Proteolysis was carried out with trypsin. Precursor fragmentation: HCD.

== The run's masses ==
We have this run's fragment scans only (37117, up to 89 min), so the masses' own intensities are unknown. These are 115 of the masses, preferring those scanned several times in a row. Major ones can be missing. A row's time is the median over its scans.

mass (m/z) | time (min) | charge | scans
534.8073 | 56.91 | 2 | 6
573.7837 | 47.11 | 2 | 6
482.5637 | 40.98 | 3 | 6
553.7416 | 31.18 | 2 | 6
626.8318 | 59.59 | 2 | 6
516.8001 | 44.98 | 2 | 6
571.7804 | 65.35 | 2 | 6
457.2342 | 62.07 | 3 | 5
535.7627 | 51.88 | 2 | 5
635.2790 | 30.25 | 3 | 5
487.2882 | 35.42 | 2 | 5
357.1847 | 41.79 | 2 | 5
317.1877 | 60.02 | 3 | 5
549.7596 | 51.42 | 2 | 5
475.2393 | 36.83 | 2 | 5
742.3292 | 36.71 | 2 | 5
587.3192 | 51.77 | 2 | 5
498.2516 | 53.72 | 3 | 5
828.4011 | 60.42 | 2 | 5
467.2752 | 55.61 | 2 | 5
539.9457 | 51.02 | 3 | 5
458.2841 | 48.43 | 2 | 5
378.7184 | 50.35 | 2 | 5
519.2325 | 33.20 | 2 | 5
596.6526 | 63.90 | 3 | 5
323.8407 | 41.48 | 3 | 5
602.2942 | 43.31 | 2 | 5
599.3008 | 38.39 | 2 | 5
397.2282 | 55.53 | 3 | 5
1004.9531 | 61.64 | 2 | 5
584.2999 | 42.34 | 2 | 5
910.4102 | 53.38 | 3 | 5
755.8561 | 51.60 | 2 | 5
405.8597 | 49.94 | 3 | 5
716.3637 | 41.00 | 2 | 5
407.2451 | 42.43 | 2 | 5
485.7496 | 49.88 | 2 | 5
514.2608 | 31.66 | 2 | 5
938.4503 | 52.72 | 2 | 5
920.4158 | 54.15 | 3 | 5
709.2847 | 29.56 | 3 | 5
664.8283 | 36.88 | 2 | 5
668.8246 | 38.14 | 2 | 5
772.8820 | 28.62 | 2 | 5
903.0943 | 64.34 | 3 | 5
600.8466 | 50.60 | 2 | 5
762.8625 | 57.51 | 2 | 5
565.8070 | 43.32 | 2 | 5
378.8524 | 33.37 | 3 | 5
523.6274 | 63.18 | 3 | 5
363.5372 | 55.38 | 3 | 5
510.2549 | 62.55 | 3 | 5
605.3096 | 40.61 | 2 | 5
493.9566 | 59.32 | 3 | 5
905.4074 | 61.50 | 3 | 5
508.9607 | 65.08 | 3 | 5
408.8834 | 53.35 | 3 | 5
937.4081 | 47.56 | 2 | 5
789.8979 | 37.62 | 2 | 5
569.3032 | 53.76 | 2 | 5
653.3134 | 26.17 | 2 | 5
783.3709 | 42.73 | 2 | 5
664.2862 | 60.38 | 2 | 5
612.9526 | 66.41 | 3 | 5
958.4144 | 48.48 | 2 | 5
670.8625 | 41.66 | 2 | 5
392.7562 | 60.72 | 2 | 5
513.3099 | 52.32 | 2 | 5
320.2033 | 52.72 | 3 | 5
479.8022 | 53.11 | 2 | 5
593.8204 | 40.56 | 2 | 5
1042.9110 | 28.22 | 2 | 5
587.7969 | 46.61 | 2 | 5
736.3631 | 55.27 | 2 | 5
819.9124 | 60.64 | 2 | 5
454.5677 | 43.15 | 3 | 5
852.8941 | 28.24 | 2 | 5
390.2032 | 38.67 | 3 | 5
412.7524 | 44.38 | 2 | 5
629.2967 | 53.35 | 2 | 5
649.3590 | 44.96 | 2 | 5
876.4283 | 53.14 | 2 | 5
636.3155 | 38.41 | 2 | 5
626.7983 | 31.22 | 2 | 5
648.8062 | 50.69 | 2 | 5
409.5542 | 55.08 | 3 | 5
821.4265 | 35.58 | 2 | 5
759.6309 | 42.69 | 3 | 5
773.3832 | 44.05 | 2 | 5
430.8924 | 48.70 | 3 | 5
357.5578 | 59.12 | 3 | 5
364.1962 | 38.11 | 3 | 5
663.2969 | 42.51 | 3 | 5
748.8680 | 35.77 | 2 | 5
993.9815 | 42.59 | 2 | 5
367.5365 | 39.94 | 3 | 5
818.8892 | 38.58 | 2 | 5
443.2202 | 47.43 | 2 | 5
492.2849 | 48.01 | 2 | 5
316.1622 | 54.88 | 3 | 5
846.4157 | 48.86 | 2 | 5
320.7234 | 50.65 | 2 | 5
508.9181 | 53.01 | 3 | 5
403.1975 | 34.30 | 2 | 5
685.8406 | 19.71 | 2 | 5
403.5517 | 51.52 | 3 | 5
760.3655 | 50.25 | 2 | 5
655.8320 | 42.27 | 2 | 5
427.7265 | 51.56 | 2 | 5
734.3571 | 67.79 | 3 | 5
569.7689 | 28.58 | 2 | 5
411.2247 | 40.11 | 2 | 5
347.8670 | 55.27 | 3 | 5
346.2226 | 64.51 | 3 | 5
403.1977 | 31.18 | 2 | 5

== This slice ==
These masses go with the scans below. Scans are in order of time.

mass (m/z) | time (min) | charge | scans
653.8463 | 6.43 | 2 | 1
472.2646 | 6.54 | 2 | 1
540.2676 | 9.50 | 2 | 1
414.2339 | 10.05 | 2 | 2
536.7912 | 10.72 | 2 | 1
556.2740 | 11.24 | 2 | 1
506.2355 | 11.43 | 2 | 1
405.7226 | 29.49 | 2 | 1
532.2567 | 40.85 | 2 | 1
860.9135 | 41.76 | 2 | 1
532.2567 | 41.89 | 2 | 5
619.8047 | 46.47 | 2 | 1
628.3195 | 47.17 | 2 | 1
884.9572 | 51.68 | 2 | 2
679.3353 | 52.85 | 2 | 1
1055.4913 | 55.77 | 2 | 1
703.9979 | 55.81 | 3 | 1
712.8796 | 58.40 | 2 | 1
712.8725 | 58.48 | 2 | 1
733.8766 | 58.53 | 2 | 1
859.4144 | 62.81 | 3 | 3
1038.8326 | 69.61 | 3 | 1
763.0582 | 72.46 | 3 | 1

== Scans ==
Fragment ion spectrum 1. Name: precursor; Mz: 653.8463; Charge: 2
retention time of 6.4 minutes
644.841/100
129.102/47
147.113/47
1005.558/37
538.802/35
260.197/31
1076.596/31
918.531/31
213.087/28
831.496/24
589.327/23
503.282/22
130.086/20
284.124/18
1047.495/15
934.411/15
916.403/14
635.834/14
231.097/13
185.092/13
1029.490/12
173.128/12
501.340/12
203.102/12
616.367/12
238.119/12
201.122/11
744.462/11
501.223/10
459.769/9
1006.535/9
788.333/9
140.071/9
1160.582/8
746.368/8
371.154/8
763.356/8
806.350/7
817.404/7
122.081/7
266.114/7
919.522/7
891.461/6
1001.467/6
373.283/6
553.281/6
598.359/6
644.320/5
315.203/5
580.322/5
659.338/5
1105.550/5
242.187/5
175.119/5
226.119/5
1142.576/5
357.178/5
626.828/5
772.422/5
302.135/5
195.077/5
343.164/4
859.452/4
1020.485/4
Putative peptide: ETASSSKDQILK (0.99)
Peaks accounted for:
129.102	y1-18
130.086	y1-17
147.113	y1
203.102	a2
213.087	b2-18
231.097	b2
242.187	y2-18
260.197	y2
284.124	b3-18
302.135	b3
357.178	internal DQI
371.154	b4-18
373.283	y3
459.769	y8^2
501.340	y4
503.282	y9^2
538.802	y10^2
580.322	y11-18^2
589.327	y11^2
598.359	y5-18
616.367	y5
644.841	precursor-18^2
744.462	y6
806.350	b8
831.496	y7
916.403	b9-18
918.531	y8
934.411	b9
1005.558	y9
1029.490	b10-18
1047.495	b10
1076.596	y10
1142.576	b11-18
1160.582	b11

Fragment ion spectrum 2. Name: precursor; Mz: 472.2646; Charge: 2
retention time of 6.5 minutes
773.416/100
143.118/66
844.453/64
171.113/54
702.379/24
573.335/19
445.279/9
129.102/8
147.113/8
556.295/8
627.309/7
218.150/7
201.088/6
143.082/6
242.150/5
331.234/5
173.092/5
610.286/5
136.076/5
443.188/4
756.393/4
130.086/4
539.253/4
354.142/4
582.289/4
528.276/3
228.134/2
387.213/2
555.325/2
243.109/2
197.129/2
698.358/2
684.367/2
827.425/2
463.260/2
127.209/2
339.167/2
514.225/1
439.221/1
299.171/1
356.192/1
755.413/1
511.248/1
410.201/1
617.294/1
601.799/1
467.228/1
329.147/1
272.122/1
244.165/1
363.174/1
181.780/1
Putative peptide: VAAEQNLAK (0.99)
Peaks accounted for:
129.102	y1-18
130.086	y1-17
143.082	internal AA
143.118	a2
147.113	y1
171.113	b2
173.092	internal AE-28
201.088	internal AE
218.150	y2
228.134	internal NL
242.150	b3
243.109	internal QN
272.122	internal AAE
299.171	internal NLA
329.147	internal AEQ
331.234	y3
356.192	internal QNL
387.213	y7^2
443.188	internal AEQN
445.279	y4
463.260	precursor-18^2
573.335	y5
684.367	y6-18
702.379	y6
756.393	y7-17
773.416	y7
827.425	y8-17
844.453	y8

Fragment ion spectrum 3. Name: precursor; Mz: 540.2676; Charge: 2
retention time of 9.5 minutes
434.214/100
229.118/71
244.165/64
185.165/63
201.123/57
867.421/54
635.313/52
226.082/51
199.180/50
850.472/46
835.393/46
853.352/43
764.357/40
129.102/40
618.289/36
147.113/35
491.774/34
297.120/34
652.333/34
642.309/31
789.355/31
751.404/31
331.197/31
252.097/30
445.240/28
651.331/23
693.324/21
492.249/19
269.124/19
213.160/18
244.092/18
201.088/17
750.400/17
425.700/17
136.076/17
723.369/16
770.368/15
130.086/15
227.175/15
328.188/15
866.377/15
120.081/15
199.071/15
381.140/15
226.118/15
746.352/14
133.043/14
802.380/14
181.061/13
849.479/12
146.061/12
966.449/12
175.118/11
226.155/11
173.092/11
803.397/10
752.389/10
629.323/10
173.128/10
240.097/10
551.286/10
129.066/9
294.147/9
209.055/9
Putative peptide: ILC(+57.02)SNPTM(+15.99)K (0.90)
Peaks accounted for:
129.102	y1-18
130.086	y1-17
133.043	immonium C(cam)
147.113	y1
199.180	a2
227.175	b2
294.147	y2
331.197	y3-64
492.249	y4
629.323	y6-64
693.324	y6
789.355	y7-64
853.352	y7

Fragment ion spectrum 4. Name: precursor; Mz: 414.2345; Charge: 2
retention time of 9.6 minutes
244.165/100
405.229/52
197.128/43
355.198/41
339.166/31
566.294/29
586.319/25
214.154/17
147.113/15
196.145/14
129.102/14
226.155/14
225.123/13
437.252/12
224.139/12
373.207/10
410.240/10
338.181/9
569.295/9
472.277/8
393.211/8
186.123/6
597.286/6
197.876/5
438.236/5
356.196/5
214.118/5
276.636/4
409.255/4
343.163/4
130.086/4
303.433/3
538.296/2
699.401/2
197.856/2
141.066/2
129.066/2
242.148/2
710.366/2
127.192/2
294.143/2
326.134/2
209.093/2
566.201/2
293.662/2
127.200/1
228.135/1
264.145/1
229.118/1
Putative peptide: QLNVEPK (0.99)
Peaks accounted for:
129.102	y1-18
130.086	y1-17
147.113	y1
186.123	internal NV-28
214.118	internal NV
214.154	a2
224.139	b2-18
225.123	b2-17
226.155	y2-18
228.135	internal LN
229.118	internal VE
242.148	b2
244.165	y2
293.662	y5^2
338.181	b3-18
339.166	b3-17
343.163	internal NVE
355.198	y3-18
356.196	b3
373.207	y3
405.229	precursor-18^2
437.252	b4-18
438.236	b4-17
472.277	y4
566.294	b5-18
569.295	y5-17
586.319	y5
699.401	y6

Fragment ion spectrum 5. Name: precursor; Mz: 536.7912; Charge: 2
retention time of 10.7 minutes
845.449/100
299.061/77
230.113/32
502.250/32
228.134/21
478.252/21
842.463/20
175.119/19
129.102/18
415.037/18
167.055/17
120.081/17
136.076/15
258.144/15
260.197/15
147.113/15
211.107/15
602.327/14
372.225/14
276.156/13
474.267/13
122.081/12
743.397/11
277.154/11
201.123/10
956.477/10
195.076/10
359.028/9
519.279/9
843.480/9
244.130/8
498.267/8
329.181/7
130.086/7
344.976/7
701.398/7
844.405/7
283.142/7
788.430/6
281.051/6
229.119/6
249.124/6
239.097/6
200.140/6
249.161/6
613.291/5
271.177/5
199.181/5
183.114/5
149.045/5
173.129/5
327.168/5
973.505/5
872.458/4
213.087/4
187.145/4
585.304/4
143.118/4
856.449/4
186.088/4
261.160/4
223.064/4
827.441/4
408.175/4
Putative peptide: VQGSVQGIER (0.99)
Peaks accounted for:
175.119	y1
200.140	a2
211.107	b2-17
228.134	b2
244.130	internal GSV
474.267	y4
478.252	y9-18^2
585.304	y5-17
602.327	y5
701.398	y6
788.430	y7
827.441	y8-18
845.449	y8
956.477	y9-17
973.505	y9

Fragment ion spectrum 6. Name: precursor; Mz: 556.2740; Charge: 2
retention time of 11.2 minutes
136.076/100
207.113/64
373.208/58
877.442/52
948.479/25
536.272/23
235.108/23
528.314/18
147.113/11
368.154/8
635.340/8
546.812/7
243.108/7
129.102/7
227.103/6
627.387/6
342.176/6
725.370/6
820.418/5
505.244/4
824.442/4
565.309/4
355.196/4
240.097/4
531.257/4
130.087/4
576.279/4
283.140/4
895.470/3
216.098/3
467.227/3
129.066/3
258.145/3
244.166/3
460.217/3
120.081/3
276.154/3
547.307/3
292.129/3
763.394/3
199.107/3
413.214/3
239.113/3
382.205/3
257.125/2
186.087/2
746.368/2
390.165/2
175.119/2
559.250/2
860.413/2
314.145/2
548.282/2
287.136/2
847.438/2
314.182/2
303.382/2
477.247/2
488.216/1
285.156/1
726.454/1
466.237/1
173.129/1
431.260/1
Putative peptide: YAGGQVYPEK (0.99)
Peaks accounted for:
129.066	internal AG
129.102	y1-18
130.087	y1-17
136.076	immonium Y
147.113	y1
186.087	internal GQ
199.107	internal PE-28
207.113	a2
227.103	internal PE
235.108	b2
243.108	internal GGQ
258.145	y2-18
276.154	y2
285.156	internal GQV
292.129	b3
314.145	internal AGGQ
342.176	internal GGQV
355.196	y3-18
373.208	y3
382.205	y6^2
390.165	internal YPE
536.272	y4
548.282	a6
559.250	b6-17
576.279	b6
635.340	y5
746.368	y6-17
763.394	y6
820.418	y7
860.413	y8-17
877.442	y8
948.479	y9
Likely co-fragmented peptide: QQQVVPGQVK [z=2] - b2 257.125, y4 431.260, y5 528.314, y6 627.387, y7 726.454

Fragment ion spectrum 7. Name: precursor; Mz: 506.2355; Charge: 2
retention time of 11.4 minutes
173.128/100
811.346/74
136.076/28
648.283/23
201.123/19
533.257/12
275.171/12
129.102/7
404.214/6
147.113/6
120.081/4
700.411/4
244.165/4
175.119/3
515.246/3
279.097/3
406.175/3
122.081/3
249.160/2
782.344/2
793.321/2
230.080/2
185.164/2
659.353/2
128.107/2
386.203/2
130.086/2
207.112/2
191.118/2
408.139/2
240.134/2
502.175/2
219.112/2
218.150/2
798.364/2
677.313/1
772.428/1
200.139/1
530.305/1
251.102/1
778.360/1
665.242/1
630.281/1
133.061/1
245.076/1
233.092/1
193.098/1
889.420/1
Putative peptide: SLYDEEGAK (0.99)
Peaks accounted for:
129.102	y1-18
130.086	y1-17
136.076	immonium Y
147.113	y1
173.128	a2
200.139	y2-18
201.123	b2
218.150	y2
245.076	internal DE
251.102	internal YD-28
275.171	y3
279.097	internal YD
386.203	y4-18
404.214	y4
406.175	y7^2
408.139	internal YDE
515.246	y5-18
533.257	y5
648.283	y6
811.346	y7

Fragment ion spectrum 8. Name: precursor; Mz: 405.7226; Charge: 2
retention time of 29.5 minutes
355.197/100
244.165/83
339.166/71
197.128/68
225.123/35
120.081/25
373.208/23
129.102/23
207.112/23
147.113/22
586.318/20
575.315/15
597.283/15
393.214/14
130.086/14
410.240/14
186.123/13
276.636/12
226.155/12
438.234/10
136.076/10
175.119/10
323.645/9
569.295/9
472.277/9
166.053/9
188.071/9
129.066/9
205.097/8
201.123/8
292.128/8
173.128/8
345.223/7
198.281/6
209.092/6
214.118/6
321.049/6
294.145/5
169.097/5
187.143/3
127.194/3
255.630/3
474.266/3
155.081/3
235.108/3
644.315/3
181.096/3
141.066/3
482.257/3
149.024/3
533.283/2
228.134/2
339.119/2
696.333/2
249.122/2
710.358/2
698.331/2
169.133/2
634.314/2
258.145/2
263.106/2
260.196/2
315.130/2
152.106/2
Compared with scan 4, the neutral mass is about 17.02 Da lighter. Recurring here: scan 4's y1, y2, y3, y4 and y5. Shifted by that mass: scan 4's b2 to 225.123, b3 to 339.166.
Putative peptide: (-17.03)-QLNVEPK (0.99)
Peaks accounted for:
129.102	y1-18
130.086	y1-17
147.113	y1
186.123	internal NV-28
197.128	a2
207.112	b2-18
214.118	internal NV
225.123	b2
226.155	y2-18
228.134	internal LN
244.165	y2
339.166	b3
355.197	y3-18
373.208	y3
410.240	a4
438.234	b4
472.277	y4
569.295	y5-17
586.318	y5

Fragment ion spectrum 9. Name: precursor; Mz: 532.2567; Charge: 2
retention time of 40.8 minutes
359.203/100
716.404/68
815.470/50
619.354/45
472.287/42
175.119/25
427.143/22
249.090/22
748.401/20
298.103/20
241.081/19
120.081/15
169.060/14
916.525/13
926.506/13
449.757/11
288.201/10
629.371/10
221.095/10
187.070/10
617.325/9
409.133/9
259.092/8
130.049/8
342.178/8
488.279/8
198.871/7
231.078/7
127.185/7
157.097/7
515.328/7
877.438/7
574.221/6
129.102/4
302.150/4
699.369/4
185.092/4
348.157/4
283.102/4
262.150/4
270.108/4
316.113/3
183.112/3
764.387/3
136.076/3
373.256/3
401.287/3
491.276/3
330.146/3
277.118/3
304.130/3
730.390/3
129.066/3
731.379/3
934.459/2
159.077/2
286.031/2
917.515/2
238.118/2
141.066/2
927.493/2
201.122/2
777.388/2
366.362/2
Putative peptide: EGEEFLPSR (0.99)
Peaks accounted for:
120.081	immonium F
157.097	internal PS-28
159.077	a2
169.060	b2-18
175.119	y1
185.092	internal PS
187.070	b2
241.081	internal EE-18
259.092	internal EE
262.150	y2
277.118	internal EF
298.103	b3-18
316.113	b3
342.178	y3-17
359.203	y3
427.143	b4-18
472.287	y4
619.354	y5
730.390	y6-18
748.401	y6
877.438	y7
934.459	y8
Likely co-fragmented peptide: M(+15.99)TVSNNILR [z=2] - b2 249.090, y2 288.201, b3 348.157, y3 401.287, y4 515.328, y5 629.371, y6 716.404, y7 815.470

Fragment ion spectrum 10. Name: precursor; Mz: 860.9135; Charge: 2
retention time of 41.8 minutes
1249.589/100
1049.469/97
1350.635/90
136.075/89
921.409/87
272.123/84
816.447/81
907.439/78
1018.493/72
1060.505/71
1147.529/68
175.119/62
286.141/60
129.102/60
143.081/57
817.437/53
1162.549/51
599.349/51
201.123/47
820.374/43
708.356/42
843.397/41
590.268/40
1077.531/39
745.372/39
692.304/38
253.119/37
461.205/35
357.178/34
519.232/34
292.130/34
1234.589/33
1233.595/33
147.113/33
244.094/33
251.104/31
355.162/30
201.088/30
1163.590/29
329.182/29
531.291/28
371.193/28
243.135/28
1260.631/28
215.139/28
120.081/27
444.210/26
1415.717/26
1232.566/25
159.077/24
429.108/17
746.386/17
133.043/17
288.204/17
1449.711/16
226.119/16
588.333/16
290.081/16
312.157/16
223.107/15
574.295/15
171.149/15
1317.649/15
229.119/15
Putative peptide: AAEVTSLQTQC(+57.02)DELR (0.99)
Peaks accounted for:
133.043	immonium C(cam)
143.081	b2
175.119	y1
272.123	b3
288.204	y2
329.182	internal SLQ
371.193	b4
461.205	y7^2
692.304	y5
820.374	y6
921.409	y7
1049.469	y8
1162.549	y9
1232.566	y10-17
1249.589	y10
1350.635	y11
1449.711	y12

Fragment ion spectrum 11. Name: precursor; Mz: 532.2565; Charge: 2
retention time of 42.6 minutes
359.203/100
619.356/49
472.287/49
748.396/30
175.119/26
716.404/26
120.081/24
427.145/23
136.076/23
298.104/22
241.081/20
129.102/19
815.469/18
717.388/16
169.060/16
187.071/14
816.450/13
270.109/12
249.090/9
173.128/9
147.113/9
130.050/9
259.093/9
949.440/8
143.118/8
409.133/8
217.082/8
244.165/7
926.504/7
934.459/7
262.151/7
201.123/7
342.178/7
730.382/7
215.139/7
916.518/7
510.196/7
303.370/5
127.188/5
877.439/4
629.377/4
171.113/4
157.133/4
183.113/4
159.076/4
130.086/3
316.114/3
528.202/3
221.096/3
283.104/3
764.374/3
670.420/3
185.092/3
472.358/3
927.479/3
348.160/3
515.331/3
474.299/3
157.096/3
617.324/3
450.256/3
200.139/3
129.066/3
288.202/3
The same precursor as scan 9, but 2 min later. Recurring here: that scan's y1, y2, y3, y4, y5, y6, y7 and y8.
Putative peptide: EGEEFLPSR (0.99)
Peaks accounted for:
120.081	immonium F
157.096	internal PS-28
159.076	a2
169.060	b2-18
175.119	y1
185.092	internal PS
187.071	b2
241.081	internal EE-18
259.093	internal EE
262.151	y2
298.104	b3-18
316.114	b3
342.178	y3-17
359.203	y3
427.145	b4-18
472.287	y4
619.356	y5
730.382	y6-18
748.396	y6
877.439	y7
934.459	y8

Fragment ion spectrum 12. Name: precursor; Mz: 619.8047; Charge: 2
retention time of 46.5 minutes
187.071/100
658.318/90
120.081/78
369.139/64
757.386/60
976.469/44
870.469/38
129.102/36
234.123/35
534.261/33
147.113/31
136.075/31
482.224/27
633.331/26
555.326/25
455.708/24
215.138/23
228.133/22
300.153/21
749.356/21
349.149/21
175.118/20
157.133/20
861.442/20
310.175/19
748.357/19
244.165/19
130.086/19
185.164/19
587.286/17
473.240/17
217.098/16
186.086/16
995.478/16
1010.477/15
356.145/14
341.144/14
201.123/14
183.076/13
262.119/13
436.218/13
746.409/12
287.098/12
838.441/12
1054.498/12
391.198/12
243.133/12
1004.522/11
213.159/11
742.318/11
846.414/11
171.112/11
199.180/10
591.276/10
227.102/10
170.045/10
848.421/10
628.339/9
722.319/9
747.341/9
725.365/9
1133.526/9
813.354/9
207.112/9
Putative peptide: (-17.03)-QAGELVANYYK (0.99)
Peaks accounted for:
129.102	y1-18
130.086	y1-17
136.075	immonium Y
147.113	y1
183.076	b2
300.153	internal GEL
310.175	y2
341.144	a4
349.149	internal ANY
369.139	b4
473.240	y3
482.224	b5
587.286	y4
658.318	y5
748.357	b8-18
757.386	y6
870.469	y7

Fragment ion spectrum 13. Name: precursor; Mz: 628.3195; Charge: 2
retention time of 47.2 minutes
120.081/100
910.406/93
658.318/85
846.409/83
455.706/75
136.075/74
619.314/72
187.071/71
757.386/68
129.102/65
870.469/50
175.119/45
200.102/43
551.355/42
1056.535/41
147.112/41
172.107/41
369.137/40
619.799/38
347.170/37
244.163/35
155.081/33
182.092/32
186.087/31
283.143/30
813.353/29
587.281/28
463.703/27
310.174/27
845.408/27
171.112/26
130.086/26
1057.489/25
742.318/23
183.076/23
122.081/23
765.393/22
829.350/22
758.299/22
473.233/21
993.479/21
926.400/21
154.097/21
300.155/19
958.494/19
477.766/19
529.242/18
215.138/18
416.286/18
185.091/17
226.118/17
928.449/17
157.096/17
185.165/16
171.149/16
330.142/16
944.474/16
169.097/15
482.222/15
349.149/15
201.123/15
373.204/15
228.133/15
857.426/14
Against scan 12, the neutral mass is about 17.03 Da heavier. The peaks in common include that scan's y1, y2, y4, y5, y6 and y7. Moved by the same mass: that scan's b2 to 200.102.
Putative peptide: QAGELVANYYK (0.99)
Peaks accounted for:
129.102	y1-18
130.086	y1-17
136.075	immonium Y
147.112	y1
172.107	a2
182.092	b2-18
183.076	b2-17
200.102	b2
300.155	internal GEL
310.174	y2
349.149	internal ANY
369.137	b4-17
482.222	b5-17
587.281	y4
619.314	precursor-18^2
619.799	precursor-17^2
658.318	y5
757.386	y6
765.393	b8-18
870.469	y7
928.449	b9-18
1056.535	y9

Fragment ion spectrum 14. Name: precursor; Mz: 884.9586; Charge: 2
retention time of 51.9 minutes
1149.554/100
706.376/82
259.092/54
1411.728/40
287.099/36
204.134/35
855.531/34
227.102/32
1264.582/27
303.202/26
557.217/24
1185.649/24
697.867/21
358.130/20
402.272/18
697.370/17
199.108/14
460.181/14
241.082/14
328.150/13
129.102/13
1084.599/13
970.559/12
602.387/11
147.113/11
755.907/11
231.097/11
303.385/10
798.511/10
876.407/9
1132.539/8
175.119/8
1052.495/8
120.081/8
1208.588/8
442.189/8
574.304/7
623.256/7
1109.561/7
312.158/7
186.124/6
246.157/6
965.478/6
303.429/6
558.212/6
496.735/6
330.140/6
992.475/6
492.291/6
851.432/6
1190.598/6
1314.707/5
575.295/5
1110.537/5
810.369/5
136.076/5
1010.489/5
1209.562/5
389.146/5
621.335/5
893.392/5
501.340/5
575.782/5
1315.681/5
Putative peptide: EEVPETNDGPVTVVVGK (0.99)
Peaks accounted for:
129.102	y1-18
147.113	y1
186.124	y2-18
199.108	internal PE-28
204.134	y2
227.102	internal PE
231.097	a2
241.082	b2-18
259.092	b2
287.099	internal NDG
303.202	y3
328.150	internal PET
402.272	y4
501.340	y5
557.217	internal PETND
602.387	y6
697.370	y14-18^2
697.867	y14-17^2
706.376	y14^2
755.907	y15^2
798.511	y8
855.531	y9
970.559	y10
1084.599	y11
1185.649	y12

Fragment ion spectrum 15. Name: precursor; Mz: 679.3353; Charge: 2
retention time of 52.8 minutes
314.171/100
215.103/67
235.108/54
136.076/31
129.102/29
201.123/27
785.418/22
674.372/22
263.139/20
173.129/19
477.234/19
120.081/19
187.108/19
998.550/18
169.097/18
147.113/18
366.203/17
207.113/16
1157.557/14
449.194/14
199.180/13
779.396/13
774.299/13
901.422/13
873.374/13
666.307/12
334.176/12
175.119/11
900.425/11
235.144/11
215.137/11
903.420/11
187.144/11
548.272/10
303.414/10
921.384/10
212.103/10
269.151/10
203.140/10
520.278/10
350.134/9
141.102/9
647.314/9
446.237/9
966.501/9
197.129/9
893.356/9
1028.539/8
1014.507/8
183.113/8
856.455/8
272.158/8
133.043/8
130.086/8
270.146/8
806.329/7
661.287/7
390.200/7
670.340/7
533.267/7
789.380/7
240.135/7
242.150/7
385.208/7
Putative peptide: VTSYQLFENEK (0.99)
Peaks accounted for:
120.081	immonium F
129.102	y1-18
130.086	y1-17
136.076	immonium Y
147.113	y1
173.129	a2
183.113	b2-18
201.123	b2
270.146	b3-18
390.200	y3
666.307	y5
670.340	precursor-18^2
779.396	y6
1157.557	y9

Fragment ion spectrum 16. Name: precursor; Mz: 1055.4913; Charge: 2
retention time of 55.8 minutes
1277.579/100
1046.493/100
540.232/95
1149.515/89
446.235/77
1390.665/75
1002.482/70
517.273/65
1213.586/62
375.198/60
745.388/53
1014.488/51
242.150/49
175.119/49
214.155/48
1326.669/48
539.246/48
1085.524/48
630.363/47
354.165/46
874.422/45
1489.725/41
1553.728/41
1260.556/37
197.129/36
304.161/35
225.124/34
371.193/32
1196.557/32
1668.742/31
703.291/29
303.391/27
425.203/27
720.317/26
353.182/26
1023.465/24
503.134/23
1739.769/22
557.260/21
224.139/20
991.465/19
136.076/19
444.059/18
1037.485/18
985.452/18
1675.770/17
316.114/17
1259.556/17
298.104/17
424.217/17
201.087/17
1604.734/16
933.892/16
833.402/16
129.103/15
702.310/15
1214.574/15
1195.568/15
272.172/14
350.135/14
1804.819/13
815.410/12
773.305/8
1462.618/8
Putative peptide: QLEADYLQM(+15.99)QEDLAAAER (0.99)
Peaks accounted for:
136.076	immonium Y
175.119	y1
201.087	internal EA
214.155	a2
224.139	b2-18
225.124	b2-17
242.150	b2
298.104	internal EAD-18
304.161	y2
316.114	internal EAD
350.135	internal ADY
353.182	b3-18
354.165	b3-17
371.193	b3
375.198	y3
424.217	b4-18
425.203	b4-17
446.235	y4
517.273	y5
539.246	b5-18
540.232	b5-17
557.260	b5
630.363	y6
702.310	b6-18
703.291	b6-17
720.317	b6
745.388	y7
833.402	b7
874.422	y8
985.452	y9-17
991.465	y17^2
1002.482	y9
1046.493	precursor-18^2
1085.524	y10-64
1149.515	y10
1213.586	y11-64
1259.556	y11-18
1260.556	y11-17
1277.579	y11
1326.669	y12-64
1390.665	y12
1462.618	b12-18
1489.725	y13-64
1553.728	y13
1668.742	y14
1739.769	y15

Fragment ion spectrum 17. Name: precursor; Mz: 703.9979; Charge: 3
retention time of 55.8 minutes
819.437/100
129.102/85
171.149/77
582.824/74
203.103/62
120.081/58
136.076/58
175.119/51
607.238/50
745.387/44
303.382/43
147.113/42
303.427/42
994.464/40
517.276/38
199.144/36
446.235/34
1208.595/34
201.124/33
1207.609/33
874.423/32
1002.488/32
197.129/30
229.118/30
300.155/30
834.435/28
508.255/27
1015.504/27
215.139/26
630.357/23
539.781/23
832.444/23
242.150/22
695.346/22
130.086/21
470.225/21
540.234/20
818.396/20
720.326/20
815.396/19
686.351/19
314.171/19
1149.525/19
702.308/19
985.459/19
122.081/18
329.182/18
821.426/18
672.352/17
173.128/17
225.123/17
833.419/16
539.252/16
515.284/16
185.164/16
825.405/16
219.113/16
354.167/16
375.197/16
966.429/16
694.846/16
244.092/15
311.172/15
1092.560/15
Same neutral mass as scan 16, in a different charge state and at about the same time. Recurring here: scan 16's y3, y4, y5, y6, y7, y8, y9 and y10.
Putative peptide: QLEADYLQM(+15.99)QEDLAAAER (0.99)
Peaks accounted for:
136.076	immonium Y
175.119	y1
225.123	b2-17
242.150	b2
300.155	internal DLA
314.171	internal LEA
354.167	b3-17
375.197	y3
446.235	y4
517.276	y5
539.252	b5-18
540.234	b5-17
630.357	y6
702.308	b6-18
720.326	b6
745.387	y7
815.396	b7-18
833.419	b7
874.423	y8
985.459	y9-17
1002.488	y9
1149.525	y10

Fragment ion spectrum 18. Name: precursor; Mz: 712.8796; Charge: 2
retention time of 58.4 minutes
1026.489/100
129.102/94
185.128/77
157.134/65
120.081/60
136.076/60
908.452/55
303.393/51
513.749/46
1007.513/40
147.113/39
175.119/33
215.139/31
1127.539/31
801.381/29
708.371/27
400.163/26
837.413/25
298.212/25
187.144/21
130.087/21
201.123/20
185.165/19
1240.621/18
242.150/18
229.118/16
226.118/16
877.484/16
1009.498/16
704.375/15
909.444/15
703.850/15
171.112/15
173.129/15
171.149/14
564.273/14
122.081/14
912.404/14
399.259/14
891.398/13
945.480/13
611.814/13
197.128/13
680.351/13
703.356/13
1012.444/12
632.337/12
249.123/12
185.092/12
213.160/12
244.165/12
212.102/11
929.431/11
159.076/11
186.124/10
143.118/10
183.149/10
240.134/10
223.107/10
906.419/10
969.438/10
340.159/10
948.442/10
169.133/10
Putative peptide: AILTPQNTFYEK (0.90)
Peaks accounted for:
120.081	immonium F
129.102	y1-18
130.087	y1-17
136.076	immonium Y
147.113	y1
157.134	a2
185.128	b2
187.144	internal LT-28
197.128	internal LT-18
215.139	internal LT
226.118	internal PQ
249.123	internal TF
298.212	b3
340.159	internal PQN
399.259	b4
513.749	y8^2
564.273	y9^2
611.814	y10-18^2
801.381	y6
912.404	y7-17
929.431	y7
1026.489	y8
1127.539	y9
1240.621	y10

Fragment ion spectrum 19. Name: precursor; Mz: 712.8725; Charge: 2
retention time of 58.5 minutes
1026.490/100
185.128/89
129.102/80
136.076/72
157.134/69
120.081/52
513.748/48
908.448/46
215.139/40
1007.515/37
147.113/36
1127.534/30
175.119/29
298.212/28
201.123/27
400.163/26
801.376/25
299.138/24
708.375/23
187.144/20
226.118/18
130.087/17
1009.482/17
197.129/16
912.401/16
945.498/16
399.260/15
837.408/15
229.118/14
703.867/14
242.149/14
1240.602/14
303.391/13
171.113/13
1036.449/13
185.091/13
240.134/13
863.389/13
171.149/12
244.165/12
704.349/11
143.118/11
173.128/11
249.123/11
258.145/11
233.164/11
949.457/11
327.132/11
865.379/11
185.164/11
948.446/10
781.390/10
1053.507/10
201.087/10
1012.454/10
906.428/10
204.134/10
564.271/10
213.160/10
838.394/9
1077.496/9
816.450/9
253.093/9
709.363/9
Same precursor as scan 18 and at about the same time. The peaks in common include scan 18's b3, b4, y1, y6, y8, y8^2, y9 and y9^2.
Putative peptide: AILTPQNTFYEK (0.90)
Peaks accounted for:
120.081	immonium F
129.102	y1-18
130.087	y1-17
136.076	immonium Y
147.113	y1
157.134	a2
185.128	b2
187.144	internal LT-28
197.129	internal LT-18
215.139	internal LT
226.118	internal PQ
249.123	internal TF
258.145	y2-18
298.212	b3
399.260	b4
513.748	y8^2
564.271	y9^2
703.867	precursor-18^2
801.376	y6
912.401	y7-17
1026.490	y8
1127.534	y9

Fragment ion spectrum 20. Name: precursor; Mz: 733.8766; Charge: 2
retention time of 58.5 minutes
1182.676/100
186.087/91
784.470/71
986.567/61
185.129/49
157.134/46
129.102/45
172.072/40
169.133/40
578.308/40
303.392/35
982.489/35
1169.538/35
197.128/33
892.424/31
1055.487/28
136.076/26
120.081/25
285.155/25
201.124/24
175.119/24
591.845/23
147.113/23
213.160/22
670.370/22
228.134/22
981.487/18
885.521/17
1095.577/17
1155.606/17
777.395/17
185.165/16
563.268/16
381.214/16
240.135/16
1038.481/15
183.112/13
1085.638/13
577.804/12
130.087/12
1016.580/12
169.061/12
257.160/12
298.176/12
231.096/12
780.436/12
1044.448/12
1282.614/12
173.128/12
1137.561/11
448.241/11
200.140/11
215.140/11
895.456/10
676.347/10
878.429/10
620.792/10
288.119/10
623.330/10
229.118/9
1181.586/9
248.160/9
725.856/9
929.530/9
Putative peptide: ALLNYDTLDAETK (0.99)
Peaks accounted for:
129.102	y1-18
130.087	y1-17
136.076	immonium Y
147.113	y1
157.134	a2
185.129	b2
248.160	y2
448.241	y4
563.268	y5
676.347	y6
777.395	y7
892.424	y8
1055.487	y9
1169.538	y10
1282.614	y11

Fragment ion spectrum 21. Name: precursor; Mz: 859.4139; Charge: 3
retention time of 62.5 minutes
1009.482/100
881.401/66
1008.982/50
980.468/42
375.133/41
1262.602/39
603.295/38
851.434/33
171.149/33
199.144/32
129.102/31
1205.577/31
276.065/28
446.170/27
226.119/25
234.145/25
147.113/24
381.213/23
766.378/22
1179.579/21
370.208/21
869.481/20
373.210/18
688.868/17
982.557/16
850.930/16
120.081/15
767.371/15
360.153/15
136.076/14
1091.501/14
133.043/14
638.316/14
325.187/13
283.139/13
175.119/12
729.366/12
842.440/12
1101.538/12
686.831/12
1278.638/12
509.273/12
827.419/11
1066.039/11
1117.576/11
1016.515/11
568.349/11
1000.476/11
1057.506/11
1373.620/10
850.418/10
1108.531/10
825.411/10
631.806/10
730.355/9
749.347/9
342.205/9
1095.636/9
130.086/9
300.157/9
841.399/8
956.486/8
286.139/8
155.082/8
Putative peptide: VVGNPFDLNTEQGPQVDQEQFSK (0.99)
Peaks accounted for:
120.081	immonium F
129.102	y1-18
130.086	y1-17
147.113	y1
155.082	internal GP
171.149	a2
199.144	b2
226.119	internal PQ
234.145	y2
283.139	internal QGP
325.187	internal PQV
370.208	b4
381.213	y3
509.273	y4
603.295	y10^2
631.806	y11^2
638.316	y5
686.831	y12-18^2
749.347	y6-17
766.378	y6
825.411	b8-17
842.440	b8
881.401	y7
956.486	b9
980.468	y8
1091.501	y9-17
1108.531	y9
1205.577	y10
1262.602	y11

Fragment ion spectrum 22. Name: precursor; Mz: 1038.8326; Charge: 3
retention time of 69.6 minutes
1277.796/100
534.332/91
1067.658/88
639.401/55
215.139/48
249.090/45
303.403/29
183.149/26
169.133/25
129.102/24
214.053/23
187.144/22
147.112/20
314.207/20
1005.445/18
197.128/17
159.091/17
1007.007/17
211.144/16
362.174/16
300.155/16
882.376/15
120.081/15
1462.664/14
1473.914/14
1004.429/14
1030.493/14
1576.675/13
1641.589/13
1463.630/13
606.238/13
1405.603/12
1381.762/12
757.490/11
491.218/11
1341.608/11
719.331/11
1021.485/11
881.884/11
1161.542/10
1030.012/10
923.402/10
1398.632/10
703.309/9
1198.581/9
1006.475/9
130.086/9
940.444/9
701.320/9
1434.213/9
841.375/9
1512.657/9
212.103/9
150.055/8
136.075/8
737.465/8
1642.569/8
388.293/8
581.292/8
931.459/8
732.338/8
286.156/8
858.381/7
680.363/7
Putative peptide: TM(+15.99)LEDLGM(+15.99)DEDDDEPVPLPNVNAAILKK (0.90)
Peaks accounted for:
129.102	y1-18
130.086	y1-17
147.112	y1
169.133	internal PV-28
183.149	internal PL-28
197.128	internal PV
211.144	internal PL
212.103	internal PN
249.090	b2
362.174	b3
388.293	y3
491.218	b4
534.332	y10^2
606.238	b5
639.401	y12^2
701.320	b6-18
719.331	b6
737.465	y14^2
757.490	y7
1067.658	y10
1198.581	y22^2
1277.796	y12
1473.914	y14
1641.589	b14

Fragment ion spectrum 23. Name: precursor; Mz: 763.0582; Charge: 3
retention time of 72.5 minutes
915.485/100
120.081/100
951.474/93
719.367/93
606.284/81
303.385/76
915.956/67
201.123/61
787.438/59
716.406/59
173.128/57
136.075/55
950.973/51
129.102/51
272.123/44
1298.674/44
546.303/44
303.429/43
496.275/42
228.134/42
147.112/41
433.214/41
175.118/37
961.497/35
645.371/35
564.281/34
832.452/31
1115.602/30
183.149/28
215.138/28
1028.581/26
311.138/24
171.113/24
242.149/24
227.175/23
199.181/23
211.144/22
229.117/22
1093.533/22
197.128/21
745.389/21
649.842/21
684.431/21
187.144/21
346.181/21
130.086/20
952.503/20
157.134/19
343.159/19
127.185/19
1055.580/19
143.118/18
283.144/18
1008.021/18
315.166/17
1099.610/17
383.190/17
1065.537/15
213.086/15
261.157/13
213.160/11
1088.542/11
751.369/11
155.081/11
Putative peptide: SINPDEAVAYGAAIQAAVLSGNR (0.99)
Peaks accounted for:
136.075	immonium Y
173.128	a2
175.118	y1
201.123	b2
242.149	internal AVA
315.166	b3
346.181	y3
433.214	y4
546.303	y5
645.371	y6
716.406	y7
787.438	y8
915.485	y9
1028.581	y10
1099.610	y11

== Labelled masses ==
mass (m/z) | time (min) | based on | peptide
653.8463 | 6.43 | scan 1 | ETASSSKDQILK
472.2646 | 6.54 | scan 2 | VAAEQNLAK
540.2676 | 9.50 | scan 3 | ILC(+57.02)SNPTM(+15.99)K
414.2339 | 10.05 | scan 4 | QLNVEPK
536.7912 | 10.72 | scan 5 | VQGSVQGIER
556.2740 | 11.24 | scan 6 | YAGGQVYPEK
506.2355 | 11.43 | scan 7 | SLYDEEGAK
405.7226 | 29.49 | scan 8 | (-17.03)-QLNVEPK
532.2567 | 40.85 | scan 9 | EGEEFLPSR
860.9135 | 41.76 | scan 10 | AAEVTSLQTQC(+57.02)DELR
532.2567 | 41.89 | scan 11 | EGEEFLPSR
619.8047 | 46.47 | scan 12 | (-17.03)-QAGELVANYYK
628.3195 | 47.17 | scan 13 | QAGELVANYYK
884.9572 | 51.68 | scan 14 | EEVPETNDGPVTVVVGK
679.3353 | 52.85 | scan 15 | VTSYQLFENEK
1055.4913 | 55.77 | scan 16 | QLEADYLQM(+15.99)QEDLAAAER
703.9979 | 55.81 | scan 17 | QLEADYLQM(+15.99)QEDLAAAER
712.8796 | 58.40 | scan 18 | AILTPQNTFYEK
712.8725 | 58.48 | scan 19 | AILTPQNTFYEK
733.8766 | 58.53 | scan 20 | ALLNYDTLDAETK
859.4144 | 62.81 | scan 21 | VVGNPFDLNTEQGPQVDQEQFSK
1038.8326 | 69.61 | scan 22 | TM(+15.99)LEDLGM(+15.99)DEDDDEPVPLPNVNAAILKK
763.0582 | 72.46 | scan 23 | SINPDEAVAYGAAIQAAVLSGNR